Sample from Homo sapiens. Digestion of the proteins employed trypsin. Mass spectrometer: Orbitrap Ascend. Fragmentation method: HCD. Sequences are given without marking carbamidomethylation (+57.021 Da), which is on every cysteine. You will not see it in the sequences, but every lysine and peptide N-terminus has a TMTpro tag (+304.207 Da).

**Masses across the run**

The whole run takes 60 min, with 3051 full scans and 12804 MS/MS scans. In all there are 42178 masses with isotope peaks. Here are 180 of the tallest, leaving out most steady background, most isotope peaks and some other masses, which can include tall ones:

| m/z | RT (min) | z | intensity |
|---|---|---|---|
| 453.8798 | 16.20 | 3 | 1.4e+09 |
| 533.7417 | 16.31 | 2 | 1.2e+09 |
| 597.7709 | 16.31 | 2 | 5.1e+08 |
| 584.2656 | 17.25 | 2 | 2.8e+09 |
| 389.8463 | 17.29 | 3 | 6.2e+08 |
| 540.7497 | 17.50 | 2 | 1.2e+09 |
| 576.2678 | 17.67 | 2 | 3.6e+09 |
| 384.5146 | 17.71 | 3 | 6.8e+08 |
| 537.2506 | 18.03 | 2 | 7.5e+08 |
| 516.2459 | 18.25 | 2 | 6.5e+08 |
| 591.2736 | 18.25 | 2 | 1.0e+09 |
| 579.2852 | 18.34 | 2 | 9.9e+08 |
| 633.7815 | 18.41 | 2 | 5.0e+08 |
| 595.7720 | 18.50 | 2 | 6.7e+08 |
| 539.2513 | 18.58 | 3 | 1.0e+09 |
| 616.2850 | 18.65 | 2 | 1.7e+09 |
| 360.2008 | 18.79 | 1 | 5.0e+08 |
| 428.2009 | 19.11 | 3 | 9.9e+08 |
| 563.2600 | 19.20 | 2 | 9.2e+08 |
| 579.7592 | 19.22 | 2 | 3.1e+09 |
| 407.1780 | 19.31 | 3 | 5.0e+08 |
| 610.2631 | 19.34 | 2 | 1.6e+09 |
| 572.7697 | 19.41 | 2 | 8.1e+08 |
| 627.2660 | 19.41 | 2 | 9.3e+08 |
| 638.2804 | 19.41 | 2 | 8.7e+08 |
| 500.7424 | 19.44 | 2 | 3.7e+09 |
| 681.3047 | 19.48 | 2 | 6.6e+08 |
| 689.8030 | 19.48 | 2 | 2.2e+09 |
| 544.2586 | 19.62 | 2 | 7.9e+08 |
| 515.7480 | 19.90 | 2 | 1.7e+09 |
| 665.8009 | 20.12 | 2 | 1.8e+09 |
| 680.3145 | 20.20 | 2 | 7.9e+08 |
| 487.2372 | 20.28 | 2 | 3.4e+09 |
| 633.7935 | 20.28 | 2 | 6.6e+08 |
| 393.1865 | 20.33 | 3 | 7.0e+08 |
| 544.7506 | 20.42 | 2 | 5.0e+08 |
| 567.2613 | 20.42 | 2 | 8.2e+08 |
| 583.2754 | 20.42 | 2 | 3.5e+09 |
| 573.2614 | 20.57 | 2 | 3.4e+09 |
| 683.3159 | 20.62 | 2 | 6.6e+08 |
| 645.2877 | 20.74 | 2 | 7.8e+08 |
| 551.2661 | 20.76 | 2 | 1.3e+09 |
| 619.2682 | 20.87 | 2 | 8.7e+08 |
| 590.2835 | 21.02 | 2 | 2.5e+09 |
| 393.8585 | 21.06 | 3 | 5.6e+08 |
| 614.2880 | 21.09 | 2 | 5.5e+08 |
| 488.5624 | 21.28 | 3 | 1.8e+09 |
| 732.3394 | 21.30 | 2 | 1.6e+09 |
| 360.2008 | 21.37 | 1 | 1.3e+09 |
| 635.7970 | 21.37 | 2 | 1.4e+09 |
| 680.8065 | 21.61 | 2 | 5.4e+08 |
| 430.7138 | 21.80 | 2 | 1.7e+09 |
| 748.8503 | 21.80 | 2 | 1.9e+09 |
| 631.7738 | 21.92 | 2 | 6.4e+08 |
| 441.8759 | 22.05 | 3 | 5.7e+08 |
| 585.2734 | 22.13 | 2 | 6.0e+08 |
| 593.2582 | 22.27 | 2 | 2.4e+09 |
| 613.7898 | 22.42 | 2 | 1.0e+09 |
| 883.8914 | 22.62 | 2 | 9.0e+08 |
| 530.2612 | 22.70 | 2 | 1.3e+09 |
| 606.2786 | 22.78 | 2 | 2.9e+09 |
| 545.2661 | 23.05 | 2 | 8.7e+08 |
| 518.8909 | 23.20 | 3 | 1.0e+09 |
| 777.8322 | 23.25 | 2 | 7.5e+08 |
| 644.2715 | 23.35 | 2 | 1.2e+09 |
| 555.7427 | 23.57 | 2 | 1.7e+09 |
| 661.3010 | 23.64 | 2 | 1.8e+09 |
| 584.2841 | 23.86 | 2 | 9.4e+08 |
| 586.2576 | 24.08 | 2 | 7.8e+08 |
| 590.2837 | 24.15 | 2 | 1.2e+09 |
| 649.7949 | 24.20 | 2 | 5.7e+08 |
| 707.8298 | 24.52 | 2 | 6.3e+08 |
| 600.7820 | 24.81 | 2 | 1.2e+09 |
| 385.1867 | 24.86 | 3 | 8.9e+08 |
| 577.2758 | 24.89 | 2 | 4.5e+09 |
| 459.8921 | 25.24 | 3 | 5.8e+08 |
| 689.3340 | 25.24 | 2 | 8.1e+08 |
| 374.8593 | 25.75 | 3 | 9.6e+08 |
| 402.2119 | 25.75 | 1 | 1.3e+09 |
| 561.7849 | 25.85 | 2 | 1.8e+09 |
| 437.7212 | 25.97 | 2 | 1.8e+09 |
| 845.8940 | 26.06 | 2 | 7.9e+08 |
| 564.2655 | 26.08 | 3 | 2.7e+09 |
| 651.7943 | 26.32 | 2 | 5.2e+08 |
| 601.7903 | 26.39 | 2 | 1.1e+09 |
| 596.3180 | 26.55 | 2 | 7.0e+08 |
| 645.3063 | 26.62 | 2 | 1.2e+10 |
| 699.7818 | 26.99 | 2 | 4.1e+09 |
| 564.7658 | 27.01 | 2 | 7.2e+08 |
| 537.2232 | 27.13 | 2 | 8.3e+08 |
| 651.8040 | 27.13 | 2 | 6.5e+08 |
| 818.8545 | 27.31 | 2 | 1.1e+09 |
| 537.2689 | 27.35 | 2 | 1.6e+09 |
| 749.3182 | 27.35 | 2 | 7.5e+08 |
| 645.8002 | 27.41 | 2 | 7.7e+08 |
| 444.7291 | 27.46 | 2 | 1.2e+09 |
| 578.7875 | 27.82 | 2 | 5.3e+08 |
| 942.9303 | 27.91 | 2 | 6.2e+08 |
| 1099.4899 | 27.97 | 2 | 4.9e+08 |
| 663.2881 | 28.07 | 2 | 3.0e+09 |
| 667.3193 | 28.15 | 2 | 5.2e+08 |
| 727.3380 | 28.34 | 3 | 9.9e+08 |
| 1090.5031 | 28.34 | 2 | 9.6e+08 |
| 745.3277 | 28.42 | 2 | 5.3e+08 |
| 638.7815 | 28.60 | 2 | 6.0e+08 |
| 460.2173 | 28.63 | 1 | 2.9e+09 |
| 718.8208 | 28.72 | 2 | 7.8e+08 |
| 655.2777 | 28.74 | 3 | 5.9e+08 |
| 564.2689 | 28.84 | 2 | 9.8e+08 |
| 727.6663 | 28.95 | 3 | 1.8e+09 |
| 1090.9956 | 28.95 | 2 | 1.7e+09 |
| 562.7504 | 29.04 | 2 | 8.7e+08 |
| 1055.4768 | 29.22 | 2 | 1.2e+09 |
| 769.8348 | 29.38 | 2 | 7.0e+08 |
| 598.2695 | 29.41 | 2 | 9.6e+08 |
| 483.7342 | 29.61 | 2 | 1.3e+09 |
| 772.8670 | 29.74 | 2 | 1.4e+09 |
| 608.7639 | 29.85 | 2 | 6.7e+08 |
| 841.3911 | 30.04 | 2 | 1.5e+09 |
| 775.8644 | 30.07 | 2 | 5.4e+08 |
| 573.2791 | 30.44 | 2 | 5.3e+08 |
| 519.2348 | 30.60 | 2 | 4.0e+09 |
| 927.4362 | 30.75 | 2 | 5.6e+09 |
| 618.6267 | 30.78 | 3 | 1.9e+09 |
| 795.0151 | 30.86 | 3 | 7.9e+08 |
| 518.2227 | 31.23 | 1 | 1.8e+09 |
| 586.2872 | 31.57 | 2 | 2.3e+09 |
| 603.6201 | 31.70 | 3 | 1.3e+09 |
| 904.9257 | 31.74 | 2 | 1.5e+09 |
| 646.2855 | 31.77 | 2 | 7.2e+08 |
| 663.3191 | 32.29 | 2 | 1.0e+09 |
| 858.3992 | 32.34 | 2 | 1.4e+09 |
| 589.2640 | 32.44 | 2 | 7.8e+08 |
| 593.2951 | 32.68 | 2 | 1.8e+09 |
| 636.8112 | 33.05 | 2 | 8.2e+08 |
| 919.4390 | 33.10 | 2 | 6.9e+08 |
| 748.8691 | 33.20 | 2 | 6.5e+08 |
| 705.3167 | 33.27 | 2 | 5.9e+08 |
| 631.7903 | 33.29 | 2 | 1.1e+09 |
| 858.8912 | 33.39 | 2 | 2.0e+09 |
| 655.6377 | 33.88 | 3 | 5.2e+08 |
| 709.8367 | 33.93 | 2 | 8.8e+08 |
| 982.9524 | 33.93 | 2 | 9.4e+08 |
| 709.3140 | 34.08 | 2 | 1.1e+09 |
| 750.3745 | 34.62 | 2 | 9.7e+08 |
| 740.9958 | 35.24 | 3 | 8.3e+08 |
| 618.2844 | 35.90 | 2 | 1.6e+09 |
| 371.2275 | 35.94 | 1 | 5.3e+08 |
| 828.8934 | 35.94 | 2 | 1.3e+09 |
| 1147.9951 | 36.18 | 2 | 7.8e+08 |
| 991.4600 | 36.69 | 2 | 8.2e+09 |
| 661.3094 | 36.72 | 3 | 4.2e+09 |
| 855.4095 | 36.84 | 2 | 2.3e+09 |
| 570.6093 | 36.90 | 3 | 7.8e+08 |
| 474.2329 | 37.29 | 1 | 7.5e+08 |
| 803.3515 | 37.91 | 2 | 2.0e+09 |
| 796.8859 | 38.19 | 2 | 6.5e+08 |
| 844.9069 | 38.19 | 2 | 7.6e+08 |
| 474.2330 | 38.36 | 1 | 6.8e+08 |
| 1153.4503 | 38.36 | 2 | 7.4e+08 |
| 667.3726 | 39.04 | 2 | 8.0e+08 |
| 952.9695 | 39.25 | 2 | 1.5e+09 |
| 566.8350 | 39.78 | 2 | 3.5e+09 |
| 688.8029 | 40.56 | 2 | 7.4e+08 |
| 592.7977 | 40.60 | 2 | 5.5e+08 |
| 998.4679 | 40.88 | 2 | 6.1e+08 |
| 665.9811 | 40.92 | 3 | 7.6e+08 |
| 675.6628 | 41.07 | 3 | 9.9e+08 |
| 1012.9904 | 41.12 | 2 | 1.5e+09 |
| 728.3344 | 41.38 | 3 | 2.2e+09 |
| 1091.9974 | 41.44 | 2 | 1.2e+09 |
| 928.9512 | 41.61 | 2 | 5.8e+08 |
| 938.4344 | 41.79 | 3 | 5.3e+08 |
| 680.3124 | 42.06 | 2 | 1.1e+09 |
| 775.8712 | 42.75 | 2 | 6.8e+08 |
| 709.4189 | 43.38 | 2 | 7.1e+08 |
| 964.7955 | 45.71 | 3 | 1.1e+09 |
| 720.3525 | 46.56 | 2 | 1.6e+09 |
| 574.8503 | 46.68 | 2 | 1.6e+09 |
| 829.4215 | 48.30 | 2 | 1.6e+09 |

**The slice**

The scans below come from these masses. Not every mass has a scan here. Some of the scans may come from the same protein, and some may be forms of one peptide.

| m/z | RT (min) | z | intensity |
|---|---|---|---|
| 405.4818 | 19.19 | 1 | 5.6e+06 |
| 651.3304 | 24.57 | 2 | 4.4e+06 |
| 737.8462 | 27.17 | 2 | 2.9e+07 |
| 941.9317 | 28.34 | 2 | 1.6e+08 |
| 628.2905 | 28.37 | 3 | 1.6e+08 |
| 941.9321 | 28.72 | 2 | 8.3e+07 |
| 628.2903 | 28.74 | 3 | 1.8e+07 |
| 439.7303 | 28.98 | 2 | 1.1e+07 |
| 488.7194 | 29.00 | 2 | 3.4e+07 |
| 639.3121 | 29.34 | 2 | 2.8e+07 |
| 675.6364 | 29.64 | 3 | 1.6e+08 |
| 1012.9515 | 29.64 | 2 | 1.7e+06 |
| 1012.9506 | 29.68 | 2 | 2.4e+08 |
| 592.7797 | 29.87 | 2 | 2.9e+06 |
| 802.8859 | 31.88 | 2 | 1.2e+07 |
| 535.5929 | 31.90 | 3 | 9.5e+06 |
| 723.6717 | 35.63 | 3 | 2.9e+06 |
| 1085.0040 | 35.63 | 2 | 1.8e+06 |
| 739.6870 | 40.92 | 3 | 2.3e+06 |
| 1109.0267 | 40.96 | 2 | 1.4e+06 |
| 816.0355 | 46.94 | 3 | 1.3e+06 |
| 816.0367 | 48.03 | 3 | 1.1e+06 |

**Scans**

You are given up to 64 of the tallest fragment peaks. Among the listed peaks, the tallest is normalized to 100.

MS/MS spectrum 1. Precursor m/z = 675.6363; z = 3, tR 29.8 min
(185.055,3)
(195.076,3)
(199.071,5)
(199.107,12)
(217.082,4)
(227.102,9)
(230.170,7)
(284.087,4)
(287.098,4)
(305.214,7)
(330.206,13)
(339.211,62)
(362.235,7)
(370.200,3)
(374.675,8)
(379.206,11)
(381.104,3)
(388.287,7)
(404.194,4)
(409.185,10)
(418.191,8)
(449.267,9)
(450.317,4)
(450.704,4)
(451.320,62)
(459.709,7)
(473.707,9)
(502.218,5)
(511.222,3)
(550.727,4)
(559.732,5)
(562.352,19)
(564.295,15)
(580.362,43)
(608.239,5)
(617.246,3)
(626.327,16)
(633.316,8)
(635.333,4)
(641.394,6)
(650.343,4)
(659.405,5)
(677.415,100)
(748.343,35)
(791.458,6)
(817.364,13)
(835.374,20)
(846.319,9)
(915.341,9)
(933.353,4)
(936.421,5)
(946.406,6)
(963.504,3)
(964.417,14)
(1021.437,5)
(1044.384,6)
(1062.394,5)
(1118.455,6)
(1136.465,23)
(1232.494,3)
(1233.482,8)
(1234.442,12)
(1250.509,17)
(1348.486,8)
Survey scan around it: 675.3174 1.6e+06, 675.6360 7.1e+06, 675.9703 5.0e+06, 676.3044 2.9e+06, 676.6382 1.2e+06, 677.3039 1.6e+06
Annotated peaks: y1+ at 451.320; y2+ at 580.362; y3+ at 677.415; y3++ at 339.211; y4+ at 791.458; y6+ at 963.504; b1+ at 362.235; b2+ at 449.267; b3+ at 564.295; b5+ at 846.319; b6+ at 933.353; b7+ at 1062.394; b9+ at 1234.442; b10+ at 1348.486; y2-H2O+ at 562.352; y3-H2O+ at 659.405; y3-H2O++ at 330.206; b4-H3PO4+ at 633.316; b5-H3PO4+ at 748.343; b6-H3PO4+ at 835.374; b6-H2O+ at 915.341; b7-H3PO4+ at 964.417; b7-H2O+ at 1044.384; b8-H3PO4+ at 1021.437; b9-H3PO4+ at 1136.465; b10-H3PO4+ at 1250.509; internal SE-H2O at 199.071; internal PE-CO at 199.107; internal SE at 217.082; internal PE at 227.102; internal GDN at 287.098; intact tag at 305.214
Top candidate: GSDS(ph)DSEGDNPEK (0.99)

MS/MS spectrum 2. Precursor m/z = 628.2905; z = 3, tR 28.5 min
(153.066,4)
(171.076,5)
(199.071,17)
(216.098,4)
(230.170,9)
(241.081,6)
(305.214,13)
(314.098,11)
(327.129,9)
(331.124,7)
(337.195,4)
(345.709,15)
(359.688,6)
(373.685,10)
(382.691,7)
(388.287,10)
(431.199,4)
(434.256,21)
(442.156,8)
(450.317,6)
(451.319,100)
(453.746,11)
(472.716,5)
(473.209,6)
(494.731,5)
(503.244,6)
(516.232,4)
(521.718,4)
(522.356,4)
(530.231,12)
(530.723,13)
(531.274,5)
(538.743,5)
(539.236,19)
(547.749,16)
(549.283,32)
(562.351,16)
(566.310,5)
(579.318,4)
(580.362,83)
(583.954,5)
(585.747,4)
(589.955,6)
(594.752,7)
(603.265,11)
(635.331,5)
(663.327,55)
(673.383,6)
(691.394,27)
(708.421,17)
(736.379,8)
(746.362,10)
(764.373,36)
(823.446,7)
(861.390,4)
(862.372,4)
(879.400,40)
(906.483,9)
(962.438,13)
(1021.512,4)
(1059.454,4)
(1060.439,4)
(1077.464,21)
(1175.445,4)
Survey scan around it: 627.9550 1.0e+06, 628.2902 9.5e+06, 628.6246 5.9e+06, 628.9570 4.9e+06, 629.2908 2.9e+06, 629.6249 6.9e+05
Annotated peaks: y1+ at 451.319; y2+ at 580.362; y3+ at 708.421; y4+ at 823.446; b1+ at 434.256; b2+ at 549.283; b3+ at 663.327; b4+ at 764.373; b5+ at 879.400; b7+ at 1175.445; y2-H2O+ at 562.351; y3-NH3+ at 691.394; y3-H2O++ at 345.709; y5-H3PO4+ at 906.483; y5-H3PO4++ at 453.746; y6-H3PO4+ at 1021.512; b2-H2O+ at 531.274; b4-H2O+ at 746.362; b5-H2O+ at 861.390; b5-NH3+ at 862.372; b6-H3PO4+ at 962.438; b7-H3PO4+ at 1077.464; a3+ at 635.331; a4+ at 736.379; internal NT at 216.098; internal DNT at 331.124; intact tag at 305.214
Top candidate: EDNTDT(ph)DQEK (0.99)

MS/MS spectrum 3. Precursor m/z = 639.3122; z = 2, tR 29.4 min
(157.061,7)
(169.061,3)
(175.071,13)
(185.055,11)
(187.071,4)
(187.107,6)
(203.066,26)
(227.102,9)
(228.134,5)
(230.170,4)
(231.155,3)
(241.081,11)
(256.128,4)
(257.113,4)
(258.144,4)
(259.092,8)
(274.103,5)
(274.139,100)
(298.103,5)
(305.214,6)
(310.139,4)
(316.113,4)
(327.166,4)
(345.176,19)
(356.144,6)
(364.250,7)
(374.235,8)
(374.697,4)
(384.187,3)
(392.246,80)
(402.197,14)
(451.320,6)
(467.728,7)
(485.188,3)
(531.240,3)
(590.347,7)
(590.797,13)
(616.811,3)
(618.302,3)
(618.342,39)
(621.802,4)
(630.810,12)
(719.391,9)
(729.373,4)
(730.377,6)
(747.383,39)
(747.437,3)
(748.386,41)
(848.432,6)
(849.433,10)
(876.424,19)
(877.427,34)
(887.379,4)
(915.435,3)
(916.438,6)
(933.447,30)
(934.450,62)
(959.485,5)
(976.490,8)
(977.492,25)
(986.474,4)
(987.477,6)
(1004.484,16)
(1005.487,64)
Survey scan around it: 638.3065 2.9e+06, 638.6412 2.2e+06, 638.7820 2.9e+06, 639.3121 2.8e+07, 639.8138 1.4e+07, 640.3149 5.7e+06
Annotated peaks: y2+ at 175.071; y3+ at 274.139; y4+ at 345.176; y5+ at 402.197; y6+ at 531.240; b1+ at 392.246; b3+ at 618.342; b4+ at 747.383; b5+ at 876.424; b6+ at 933.447; b7+ at 1004.484; y2-H2O+ at 157.061; y3-H2O+ at 256.128; y4-H2O+ at 327.166; y5-H2O+ at 384.187; b4-H2O+ at 729.373; b6-H2O+ at 915.435; b7-H2O+ at 986.474; a1+ at 364.250; a3+ at 590.347; a4+ at 719.391; a5+ at 848.432; a7+ at 976.490; internal EG-H2O at 169.061; internal EG at 187.071; internal PE at 227.102; internal GAV at 228.134; internal EE-H2O at 241.081; internal EE at 259.092; internal EEG-H2O at 298.103; internal EEG at 316.113; internal PEE at 356.144; internal PEEE at 485.188; intact tag at 305.214
Top candidate: SPEEEGAVS(-h2o)S (0.45); else SPEEEGAVSS(-h2o) (0.45)

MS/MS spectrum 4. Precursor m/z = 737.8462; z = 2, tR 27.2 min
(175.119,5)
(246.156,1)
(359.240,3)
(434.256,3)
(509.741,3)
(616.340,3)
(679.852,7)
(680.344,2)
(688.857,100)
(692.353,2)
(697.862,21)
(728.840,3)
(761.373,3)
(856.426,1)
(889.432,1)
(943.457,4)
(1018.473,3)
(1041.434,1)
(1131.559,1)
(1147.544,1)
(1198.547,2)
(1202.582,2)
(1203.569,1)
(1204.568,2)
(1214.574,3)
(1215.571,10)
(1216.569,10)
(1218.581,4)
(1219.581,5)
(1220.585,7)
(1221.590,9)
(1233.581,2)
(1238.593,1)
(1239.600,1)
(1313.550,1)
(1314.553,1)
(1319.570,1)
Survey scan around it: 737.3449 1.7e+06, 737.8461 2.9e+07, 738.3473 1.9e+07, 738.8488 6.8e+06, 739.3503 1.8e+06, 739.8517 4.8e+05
Annotated peaks: y1+ at 175.119; y2+ at 246.156; y3+ at 359.240; y5+ at 616.340; y9+ at 1041.434; b1+ at 434.256; b4+ at 692.353; y8-H3PO4+ at 856.426; y9-H3PO4+ at 943.457; b5-H3PO4+ at 761.373; b6-H3PO4+ at 889.432; b7-H3PO4+ at 1018.473; b8-H3PO4+ at 1131.559; precursor-H3PO4++ at 688.857; precursor-H2O++ at 728.840
Top candidate: ESGNS(ph)QELAR (0.98)

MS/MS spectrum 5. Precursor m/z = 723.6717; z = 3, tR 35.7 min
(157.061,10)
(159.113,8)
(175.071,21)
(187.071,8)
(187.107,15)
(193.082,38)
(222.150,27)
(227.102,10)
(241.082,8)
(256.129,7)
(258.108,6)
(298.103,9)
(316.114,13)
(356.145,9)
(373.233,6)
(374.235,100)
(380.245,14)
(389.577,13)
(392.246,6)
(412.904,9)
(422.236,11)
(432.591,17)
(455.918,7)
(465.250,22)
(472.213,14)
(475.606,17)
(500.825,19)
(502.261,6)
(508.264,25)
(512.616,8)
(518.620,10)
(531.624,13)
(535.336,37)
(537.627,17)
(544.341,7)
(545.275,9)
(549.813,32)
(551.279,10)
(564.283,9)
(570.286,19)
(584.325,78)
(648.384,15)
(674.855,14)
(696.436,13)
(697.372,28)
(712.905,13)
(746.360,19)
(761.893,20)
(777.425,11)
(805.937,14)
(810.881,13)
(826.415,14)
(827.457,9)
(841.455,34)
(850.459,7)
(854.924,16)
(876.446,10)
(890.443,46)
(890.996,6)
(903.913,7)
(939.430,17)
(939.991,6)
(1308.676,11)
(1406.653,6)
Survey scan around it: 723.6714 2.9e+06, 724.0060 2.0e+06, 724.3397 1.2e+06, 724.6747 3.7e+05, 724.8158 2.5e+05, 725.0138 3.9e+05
Annotated peaks: y2+ at 193.082; b1+ at 472.213; b4++ at 549.813; b7++ at 746.360; b8++ at 810.881; b10++ at 903.913; b11++ at 939.430; y2-H2O+ at 175.071; b4-H3PO4++ at 500.825; b5-H3PO4++ at 584.325; b7-H3PO4++ at 697.372; b8-H3PO4++ at 761.893; b9-H3PO4++ at 826.415; b10-H3PO4++ at 854.924; b11-H3PO4++ at 890.443; internal EGA at 258.108; internal EEG-H2O at 298.103; internal EEG at 316.114; internal PEE at 356.145
Top candidate: S(ph)PPKS(ph)PEEEGAVSS (0.99)

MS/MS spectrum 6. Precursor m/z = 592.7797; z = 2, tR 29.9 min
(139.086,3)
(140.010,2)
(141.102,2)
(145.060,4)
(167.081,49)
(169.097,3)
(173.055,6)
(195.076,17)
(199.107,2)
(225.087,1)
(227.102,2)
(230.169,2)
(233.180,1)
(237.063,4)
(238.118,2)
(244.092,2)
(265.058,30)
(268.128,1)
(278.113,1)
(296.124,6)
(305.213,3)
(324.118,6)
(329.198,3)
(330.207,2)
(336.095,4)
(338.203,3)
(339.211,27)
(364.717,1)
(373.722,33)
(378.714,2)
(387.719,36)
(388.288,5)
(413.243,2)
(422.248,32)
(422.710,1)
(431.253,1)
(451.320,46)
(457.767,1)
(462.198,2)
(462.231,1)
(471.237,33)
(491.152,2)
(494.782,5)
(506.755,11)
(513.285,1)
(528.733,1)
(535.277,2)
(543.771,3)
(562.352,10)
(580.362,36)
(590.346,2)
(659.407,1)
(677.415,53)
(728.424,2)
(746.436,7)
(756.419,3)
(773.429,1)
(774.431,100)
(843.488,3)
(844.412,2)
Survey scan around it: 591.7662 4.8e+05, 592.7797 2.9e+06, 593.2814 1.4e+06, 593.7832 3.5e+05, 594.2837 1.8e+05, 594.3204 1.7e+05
Annotated peaks: b3+ at 590.346; b5+ at 774.431; y4-NH3+ at 491.152; b5-H2O+ at 756.419; a3+ at 562.352; a5+ at 746.436; intact tag at 305.213
Top candidate: VDASPPT(ph)N (0.70)

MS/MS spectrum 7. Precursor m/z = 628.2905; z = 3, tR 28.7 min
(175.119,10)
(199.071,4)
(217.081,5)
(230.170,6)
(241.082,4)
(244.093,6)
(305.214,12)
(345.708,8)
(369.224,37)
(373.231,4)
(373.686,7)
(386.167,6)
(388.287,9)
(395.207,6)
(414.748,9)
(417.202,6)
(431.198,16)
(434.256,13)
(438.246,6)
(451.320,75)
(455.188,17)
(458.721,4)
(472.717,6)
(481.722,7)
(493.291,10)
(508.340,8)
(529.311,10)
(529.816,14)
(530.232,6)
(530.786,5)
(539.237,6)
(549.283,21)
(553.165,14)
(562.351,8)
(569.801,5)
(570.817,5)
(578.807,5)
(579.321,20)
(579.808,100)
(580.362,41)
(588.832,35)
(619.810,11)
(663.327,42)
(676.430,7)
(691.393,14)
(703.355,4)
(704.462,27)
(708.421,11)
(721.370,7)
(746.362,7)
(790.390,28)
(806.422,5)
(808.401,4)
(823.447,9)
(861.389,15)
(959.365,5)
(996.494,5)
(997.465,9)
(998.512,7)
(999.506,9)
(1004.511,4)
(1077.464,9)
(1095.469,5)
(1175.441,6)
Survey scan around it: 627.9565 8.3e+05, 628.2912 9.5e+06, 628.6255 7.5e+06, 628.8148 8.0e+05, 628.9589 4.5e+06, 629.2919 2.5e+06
The same precursor as scan 2 and at about the same time. A modification may sit on another residue here, which would move the fragments between the two sites. The peaks in common include scan 2's b1+, b2+, b3+, b7+, y1+, y2+, y3+ and y4+.
Annotated peaks: y1+ at 451.320; y2+ at 580.362; y3+ at 708.421; y4+ at 823.447; b1+ at 434.256; b2+ at 549.283; b3+ at 663.327; b5+ at 959.365; b7+ at 1175.441; y2-H2O+ at 562.351; y3-NH3+ at 691.393; y3-H2O++ at 345.708; y4-NH3+ at 806.422; b4-H3PO4+ at 746.362; b5-H3PO4+ at 861.389; b7-H3PO4+ at 1077.464; intact tag at 305.214
Top candidate: EDNT(ph)DTDQEK (0.99)

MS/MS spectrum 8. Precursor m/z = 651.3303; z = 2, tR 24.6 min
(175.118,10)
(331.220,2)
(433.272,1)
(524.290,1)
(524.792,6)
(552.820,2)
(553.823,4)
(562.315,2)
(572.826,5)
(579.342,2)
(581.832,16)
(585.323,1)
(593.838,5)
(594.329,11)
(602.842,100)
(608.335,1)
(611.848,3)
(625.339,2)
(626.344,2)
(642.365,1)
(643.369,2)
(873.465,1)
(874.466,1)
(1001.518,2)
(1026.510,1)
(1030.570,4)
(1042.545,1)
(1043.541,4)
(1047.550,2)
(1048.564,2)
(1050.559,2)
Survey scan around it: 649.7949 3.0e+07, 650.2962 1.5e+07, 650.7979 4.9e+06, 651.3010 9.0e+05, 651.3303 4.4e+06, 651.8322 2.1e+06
Annotated peaks: y1+ at 175.118; y2+ at 331.220; b1+ at 433.272; b2+ at 562.315; y5-H3PO4+ at 642.365; b5-H3PO4+ at 873.465
Top candidate: QES(ph)LERR (0.90)

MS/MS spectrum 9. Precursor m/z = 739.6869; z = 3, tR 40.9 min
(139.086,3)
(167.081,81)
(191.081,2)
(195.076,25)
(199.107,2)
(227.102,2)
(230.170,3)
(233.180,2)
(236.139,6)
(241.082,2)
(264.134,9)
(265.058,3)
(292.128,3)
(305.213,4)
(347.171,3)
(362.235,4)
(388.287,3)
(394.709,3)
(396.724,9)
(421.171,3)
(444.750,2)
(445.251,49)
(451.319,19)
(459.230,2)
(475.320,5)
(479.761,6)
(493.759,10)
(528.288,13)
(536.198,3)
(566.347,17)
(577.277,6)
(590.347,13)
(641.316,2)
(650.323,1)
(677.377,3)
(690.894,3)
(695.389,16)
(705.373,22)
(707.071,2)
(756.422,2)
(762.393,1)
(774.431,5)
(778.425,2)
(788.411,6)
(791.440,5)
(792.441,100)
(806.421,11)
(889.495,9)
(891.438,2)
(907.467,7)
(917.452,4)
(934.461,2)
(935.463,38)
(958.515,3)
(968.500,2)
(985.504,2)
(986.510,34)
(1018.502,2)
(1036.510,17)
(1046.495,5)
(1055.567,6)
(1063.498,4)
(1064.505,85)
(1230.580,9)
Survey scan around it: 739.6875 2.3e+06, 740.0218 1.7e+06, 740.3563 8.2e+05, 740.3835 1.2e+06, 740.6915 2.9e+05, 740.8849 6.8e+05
Annotated peaks: y1+ at 451.319; y2+ at 566.347; y3+ at 695.389; y4+ at 792.441; y4++ at 396.724; y5+ at 889.495; y5++ at 445.251; y7++ at 577.277; b1+ at 362.235; b2+ at 475.320; b3+ at 590.347; b4+ at 705.373; b5+ at 806.421; b6+ at 935.463; b7+ at 1064.505; y3-H2O+ at 677.377; y4-H2O+ at 774.431; y6-H3PO4+ at 958.515; y6-H3PO4++ at 479.761; y7-H3PO4+ at 1055.567; y7-H3PO4++ at 528.288; b5-H2O+ at 788.411; b6-H2O+ at 917.452; b7-H2O+ at 1046.495; b9-H3PO4+ at 1230.580; a5+ at 778.425; a6+ at 907.467; a7+ at 1036.510; internal EP-CO at 199.107; internal EP at 227.102; internal PS(ph) at 265.058; intact tag at 305.213
Top candidate: GLDDTEEPS(ph)PPEDK (0.99)

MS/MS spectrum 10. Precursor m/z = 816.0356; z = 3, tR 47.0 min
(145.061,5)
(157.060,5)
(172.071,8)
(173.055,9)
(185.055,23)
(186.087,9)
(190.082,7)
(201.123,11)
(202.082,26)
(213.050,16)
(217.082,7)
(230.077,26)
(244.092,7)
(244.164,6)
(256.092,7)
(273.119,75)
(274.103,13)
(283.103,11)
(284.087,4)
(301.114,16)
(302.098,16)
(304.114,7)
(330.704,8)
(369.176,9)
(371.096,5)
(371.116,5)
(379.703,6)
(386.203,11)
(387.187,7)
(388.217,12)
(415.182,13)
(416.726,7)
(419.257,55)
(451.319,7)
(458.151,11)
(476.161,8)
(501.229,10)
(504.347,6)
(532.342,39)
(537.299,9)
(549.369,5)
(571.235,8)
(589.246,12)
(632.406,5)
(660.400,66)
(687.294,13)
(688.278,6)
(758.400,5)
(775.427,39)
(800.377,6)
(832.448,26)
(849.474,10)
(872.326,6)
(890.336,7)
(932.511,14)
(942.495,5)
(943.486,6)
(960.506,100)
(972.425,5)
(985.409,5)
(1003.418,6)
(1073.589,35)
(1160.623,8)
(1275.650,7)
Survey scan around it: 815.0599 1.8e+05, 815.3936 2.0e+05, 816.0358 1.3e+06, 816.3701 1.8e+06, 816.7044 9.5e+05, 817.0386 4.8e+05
Annotated peaks: y3+ at 371.096; b1+ at 419.257; b2+ at 532.342; b3+ at 660.400; b4+ at 775.427; b5+ at 832.448; b6+ at 960.506; b7+ at 1073.589; b8+ at 1160.623; b9+ at 1275.650; y2-H3PO4+ at 202.082; y3-H3PO4+ at 273.119; y4-H3PO4+ at 386.203; y5-H3PO4+ at 501.229; y7-H3PO4+ at 687.294; y8-H3PO4+ at 800.377; y10-H3PO4+ at 972.425; b4-NH3+ at 758.400; b6-H2O+ at 942.495; b6-NH3+ at 943.486; a2+ at 504.347; a3+ at 632.406; a6+ at 932.511; internal DG-CO at 145.061; internal DG at 173.055; internal GQ at 186.087; internal IS at 201.123; internal DT at 217.082; internal QD at 244.092; internal DTG-H2O at 256.092; internal DTG at 274.103; internal GED-H2O at 284.087; internal QDG at 301.114; internal GED at 302.098; internal SDT at 304.114; internal TGDL at 387.187; internal DLGE at 415.182
Top candidate: NLQDGQISDTGDLGEDIAS(ph)N (0.98)

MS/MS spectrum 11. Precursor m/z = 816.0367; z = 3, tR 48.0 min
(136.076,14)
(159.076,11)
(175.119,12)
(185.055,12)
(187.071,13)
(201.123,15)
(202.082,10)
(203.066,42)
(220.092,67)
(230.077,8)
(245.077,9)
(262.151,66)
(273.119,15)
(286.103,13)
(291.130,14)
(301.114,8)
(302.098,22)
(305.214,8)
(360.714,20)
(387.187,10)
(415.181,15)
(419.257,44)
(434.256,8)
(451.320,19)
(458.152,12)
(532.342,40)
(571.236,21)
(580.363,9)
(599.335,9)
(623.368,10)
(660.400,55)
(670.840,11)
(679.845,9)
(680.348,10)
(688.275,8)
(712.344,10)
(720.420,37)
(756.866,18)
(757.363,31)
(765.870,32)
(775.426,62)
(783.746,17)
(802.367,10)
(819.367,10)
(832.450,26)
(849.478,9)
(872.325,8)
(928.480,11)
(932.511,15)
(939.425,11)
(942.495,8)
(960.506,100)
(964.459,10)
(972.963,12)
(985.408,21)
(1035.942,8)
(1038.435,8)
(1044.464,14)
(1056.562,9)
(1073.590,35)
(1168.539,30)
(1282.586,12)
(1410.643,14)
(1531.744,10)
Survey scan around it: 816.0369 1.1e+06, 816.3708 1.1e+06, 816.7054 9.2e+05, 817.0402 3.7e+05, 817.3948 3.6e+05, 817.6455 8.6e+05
The same precursor as scan 10. A modification may sit on another residue here, which would move the fragments between the two sites. Recurring here: scan 10's b1+, b2+, b3+, b4+, b5+, b6+ and b7+.
Annotated peaks: y2+ at 220.092; y3+ at 291.130; b1+ at 419.257; b2+ at 532.342; b3+ at 660.400; b4+ at 775.426; b5+ at 832.450; b6+ at 960.506; b7+ at 1073.590; y2-H2O+ at 202.082; y2-NH3+ at 203.066; y3-H2O+ at 273.119; y4-NH3+ at 387.187; y7-NH3+ at 688.275; b6-H2O+ at 942.495; b7-NH3+ at 1056.562; a6+ at 932.511; internal TG at 159.076; internal GE at 187.071; internal ED at 245.077; internal QDG at 301.114; internal GED at 302.098; internal DLGE at 415.181; intact tag at 305.214
Top candidate: NLQDGQIS(ph)DTGDLGEDIASN (0.55); else NLQDGQISDT(ph)GDLGEDIASN (0.35)

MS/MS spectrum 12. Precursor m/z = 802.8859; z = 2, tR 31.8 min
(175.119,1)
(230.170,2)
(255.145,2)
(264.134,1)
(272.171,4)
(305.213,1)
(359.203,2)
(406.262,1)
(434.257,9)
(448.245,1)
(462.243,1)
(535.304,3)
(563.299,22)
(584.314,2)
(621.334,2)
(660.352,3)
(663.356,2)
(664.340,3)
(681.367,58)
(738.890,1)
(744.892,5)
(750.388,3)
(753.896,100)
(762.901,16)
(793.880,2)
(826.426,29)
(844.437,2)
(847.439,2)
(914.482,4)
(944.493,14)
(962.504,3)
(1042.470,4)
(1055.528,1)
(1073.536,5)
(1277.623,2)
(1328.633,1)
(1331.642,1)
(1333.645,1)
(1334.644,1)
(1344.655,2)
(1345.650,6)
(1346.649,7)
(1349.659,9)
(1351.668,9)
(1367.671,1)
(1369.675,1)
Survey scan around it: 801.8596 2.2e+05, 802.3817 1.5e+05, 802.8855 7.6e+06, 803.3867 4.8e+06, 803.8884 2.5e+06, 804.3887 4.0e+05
Annotated peaks: y1+ at 175.119; y2+ at 272.171; y3+ at 359.203; y5+ at 584.314; y6+ at 681.367; y9+ at 1042.470; b1+ at 434.257; b2+ at 563.299; b3+ at 660.352; y2-NH3+ at 255.145; y6-H2O+ at 663.356; y6-NH3+ at 664.340; y7-H3PO4+ at 750.388; y8-H3PO4+ at 847.439; y9-H3PO4+ at 944.493; y10-H3PO4+ at 1073.536; b5-H3PO4+ at 826.426; a1+ at 406.262; a2+ at 535.304; precursor-H3PO4++ at 753.896; precursor-H2O++ at 793.880; intact tag at 305.213
Top candidate: EEPPS(ph)PPQSPR (0.99)

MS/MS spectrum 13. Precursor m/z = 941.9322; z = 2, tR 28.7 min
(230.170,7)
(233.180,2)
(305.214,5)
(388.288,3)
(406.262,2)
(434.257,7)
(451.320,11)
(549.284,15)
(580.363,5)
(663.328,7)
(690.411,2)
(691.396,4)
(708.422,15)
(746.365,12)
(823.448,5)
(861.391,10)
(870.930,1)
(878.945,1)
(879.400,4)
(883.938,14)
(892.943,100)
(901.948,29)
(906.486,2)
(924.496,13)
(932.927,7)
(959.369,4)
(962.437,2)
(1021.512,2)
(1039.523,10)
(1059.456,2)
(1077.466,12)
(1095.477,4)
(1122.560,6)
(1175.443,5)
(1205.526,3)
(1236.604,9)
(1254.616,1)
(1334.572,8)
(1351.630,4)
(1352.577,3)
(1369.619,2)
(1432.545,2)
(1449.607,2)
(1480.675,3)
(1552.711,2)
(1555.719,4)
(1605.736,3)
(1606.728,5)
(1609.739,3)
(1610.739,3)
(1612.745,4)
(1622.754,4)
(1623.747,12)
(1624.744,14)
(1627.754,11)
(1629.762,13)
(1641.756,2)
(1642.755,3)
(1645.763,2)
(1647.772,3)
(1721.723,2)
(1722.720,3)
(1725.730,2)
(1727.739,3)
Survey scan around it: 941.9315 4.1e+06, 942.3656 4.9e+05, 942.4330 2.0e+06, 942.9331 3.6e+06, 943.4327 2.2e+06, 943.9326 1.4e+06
Same neutral mass as scan 2, in a different charge state and at about the same time. A modification may sit on another residue here, which would move the fragments between the two sites. Recurring here: that scan's b1+, b2+, b3+, b7+, y1+, y2+, y3+ and y4+.
Annotated peaks: y1+ at 451.320; y2+ at 580.363; y3+ at 708.422; y4+ at 823.448; y5+ at 924.496; y6+ at 1039.523; y8+ at 1334.572; y9+ at 1449.607; b1+ at 434.257; b2+ at 549.284; b3+ at 663.328; b5+ at 959.369; b7+ at 1175.443; b9+ at 1432.545; y3-H2O+ at 690.411; y3-NH3+ at 691.396; y5-H2O+ at 906.486; y6-H2O+ at 1021.512; y7-H3PO4+ at 1122.560; y8-H3PO4+ at 1236.604; y9-H3PO4+ at 1351.630; b4-H3PO4+ at 746.365; b5-H3PO4+ at 861.391; b6-H3PO4+ at 962.437; b7-H3PO4+ at 1077.466; b8-H3PO4+ at 1205.526; a1+ at 406.262; precursor-H3PO4++ at 892.943; precursor-H2O++ at 932.927; intact tag at 305.214
Top candidate: EDNT(ph)DTDQEK (0.99)

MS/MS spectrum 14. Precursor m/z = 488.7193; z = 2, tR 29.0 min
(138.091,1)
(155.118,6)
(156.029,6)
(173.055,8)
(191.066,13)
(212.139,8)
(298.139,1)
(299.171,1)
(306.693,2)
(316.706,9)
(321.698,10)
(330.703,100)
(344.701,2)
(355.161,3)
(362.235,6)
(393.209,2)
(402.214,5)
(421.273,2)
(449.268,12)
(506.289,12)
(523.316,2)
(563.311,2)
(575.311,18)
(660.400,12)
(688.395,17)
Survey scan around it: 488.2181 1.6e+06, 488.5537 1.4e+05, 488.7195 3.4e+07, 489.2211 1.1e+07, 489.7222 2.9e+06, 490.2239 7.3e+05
Annotated peaks: y2+ at 191.066; b1+ at 362.235; b2+ at 449.268; b3+ at 506.289; y2-H2O+ at 173.055; b4-H3PO4+ at 575.311; b5-H3PO4+ at 688.395; a2+ at 421.273
Top candidate: GSGS(ph)LDG (0.99)

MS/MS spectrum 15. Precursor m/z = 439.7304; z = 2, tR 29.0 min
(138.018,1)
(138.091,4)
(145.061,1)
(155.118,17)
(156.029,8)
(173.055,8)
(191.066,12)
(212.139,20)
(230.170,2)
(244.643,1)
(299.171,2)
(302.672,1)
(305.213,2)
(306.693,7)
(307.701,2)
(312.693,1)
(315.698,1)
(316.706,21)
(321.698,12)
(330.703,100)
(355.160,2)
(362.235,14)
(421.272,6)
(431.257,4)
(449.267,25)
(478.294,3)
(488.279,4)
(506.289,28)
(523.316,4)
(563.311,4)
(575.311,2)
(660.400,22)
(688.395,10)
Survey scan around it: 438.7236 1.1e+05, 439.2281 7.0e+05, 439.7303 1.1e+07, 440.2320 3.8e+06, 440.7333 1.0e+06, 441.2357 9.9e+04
Compared with scan 14, the neutral mass is about 97.98 Da lighter. Shared peaks include scan 14's b1+, b2+, b3+ and y2+.
Annotated peaks: y2+ at 191.066; b1+ at 362.235; b2+ at 449.267; b3+ at 506.289; b4+ at 575.311; b5+ at 688.395; y2-H2O+ at 173.055; y4-H2O+ at 355.160; b2-H2O+ at 431.257; b3-H2O+ at 488.279; a2+ at 421.272; a3+ at 478.294; a5+ at 660.400; intact tag at 305.213
Top candidate: GSGS(-h2o)LDG (0.80)

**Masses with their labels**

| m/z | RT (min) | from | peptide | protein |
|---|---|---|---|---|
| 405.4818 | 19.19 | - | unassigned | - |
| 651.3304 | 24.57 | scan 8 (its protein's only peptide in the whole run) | QES(ph)LERR | EVL (rests on one peptide) |
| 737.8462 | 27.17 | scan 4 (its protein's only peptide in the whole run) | ESGNS(ph)QELAR | METTL16 (rests on one peptide) |
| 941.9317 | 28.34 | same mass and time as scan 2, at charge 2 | EDNTDT(ph)DQEK | KIF21A |
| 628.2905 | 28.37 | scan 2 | EDNTDT(ph)DQEK | KIF21A |
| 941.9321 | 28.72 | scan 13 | EDNT(ph)DTDQEK | KIF21A |
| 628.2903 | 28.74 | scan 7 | EDNT(ph)DTDQEK | KIF21A |
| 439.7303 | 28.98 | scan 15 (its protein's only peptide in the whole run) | GSGS(-h2o)LDG (uncertain) | NKIRAS2, if the peptide is right (rests on one peptide) |
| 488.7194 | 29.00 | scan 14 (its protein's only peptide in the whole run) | GSGS(ph)LDG | NKIRAS2 (rests on one peptide) |
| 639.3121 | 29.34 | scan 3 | SPEEEGAVS(-h2o)S (site uncertain) | SRSF2 |
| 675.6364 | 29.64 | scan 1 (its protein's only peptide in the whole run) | GSDS(ph)DSEGDNPEK | VPS4A (rests on one peptide) |
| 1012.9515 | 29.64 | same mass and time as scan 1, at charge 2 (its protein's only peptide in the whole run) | GSDS(ph)DSEGDNPEK | VPS4A (rests on one peptide) |
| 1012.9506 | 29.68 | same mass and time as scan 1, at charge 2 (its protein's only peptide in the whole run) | GSDS(ph)DSEGDNPEK | VPS4A (rests on one peptide) |
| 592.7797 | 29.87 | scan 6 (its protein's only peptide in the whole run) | VDASPPT(ph)N (uncertain) | TCP11L2, if the peptide is right (rests on one peptide) |
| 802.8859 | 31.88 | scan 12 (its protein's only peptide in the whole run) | EEPPS(ph)PPQSPR | HSF1 (rests on one peptide) |
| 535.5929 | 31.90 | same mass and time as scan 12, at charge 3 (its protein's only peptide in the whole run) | EEPPS(ph)PPQSPR | HSF1 (rests on one peptide) |
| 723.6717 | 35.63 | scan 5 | S(ph)PPKS(ph)PEEEGAVSS | SRSF2 |
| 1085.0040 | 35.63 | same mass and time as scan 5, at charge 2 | S(ph)PPKS(ph)PEEEGAVSS | SRSF2 |
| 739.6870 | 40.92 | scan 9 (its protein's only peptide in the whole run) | GLDDTEEPS(ph)PPEDK | PRKD3 (rests on one peptide) |
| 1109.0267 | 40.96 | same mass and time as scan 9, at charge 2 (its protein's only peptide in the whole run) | GLDDTEEPS(ph)PPEDK | PRKD3 (rests on one peptide) |
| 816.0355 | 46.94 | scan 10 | NLQDGQISDTGDLGEDIAS(ph)N | KIF21A |
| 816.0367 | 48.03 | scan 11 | NLQDGQIS(ph)DTGDLGEDIASN (site uncertain) | KIF21A |

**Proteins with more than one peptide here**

- Scans 2, 7, 10, 11 and 13: 2 peptides of Kinesin-like protein KIF21A (KIF21A, Q7Z4S6). These scans cover residues 576-585 and 1655-1674 of its 1674 residues.
- Scans 3 and 5: 2 peptides of Serine/arginine-rich splicing factor 2 (SRSF2, Q01130). These scans cover residues 208-221 of its 221 residues.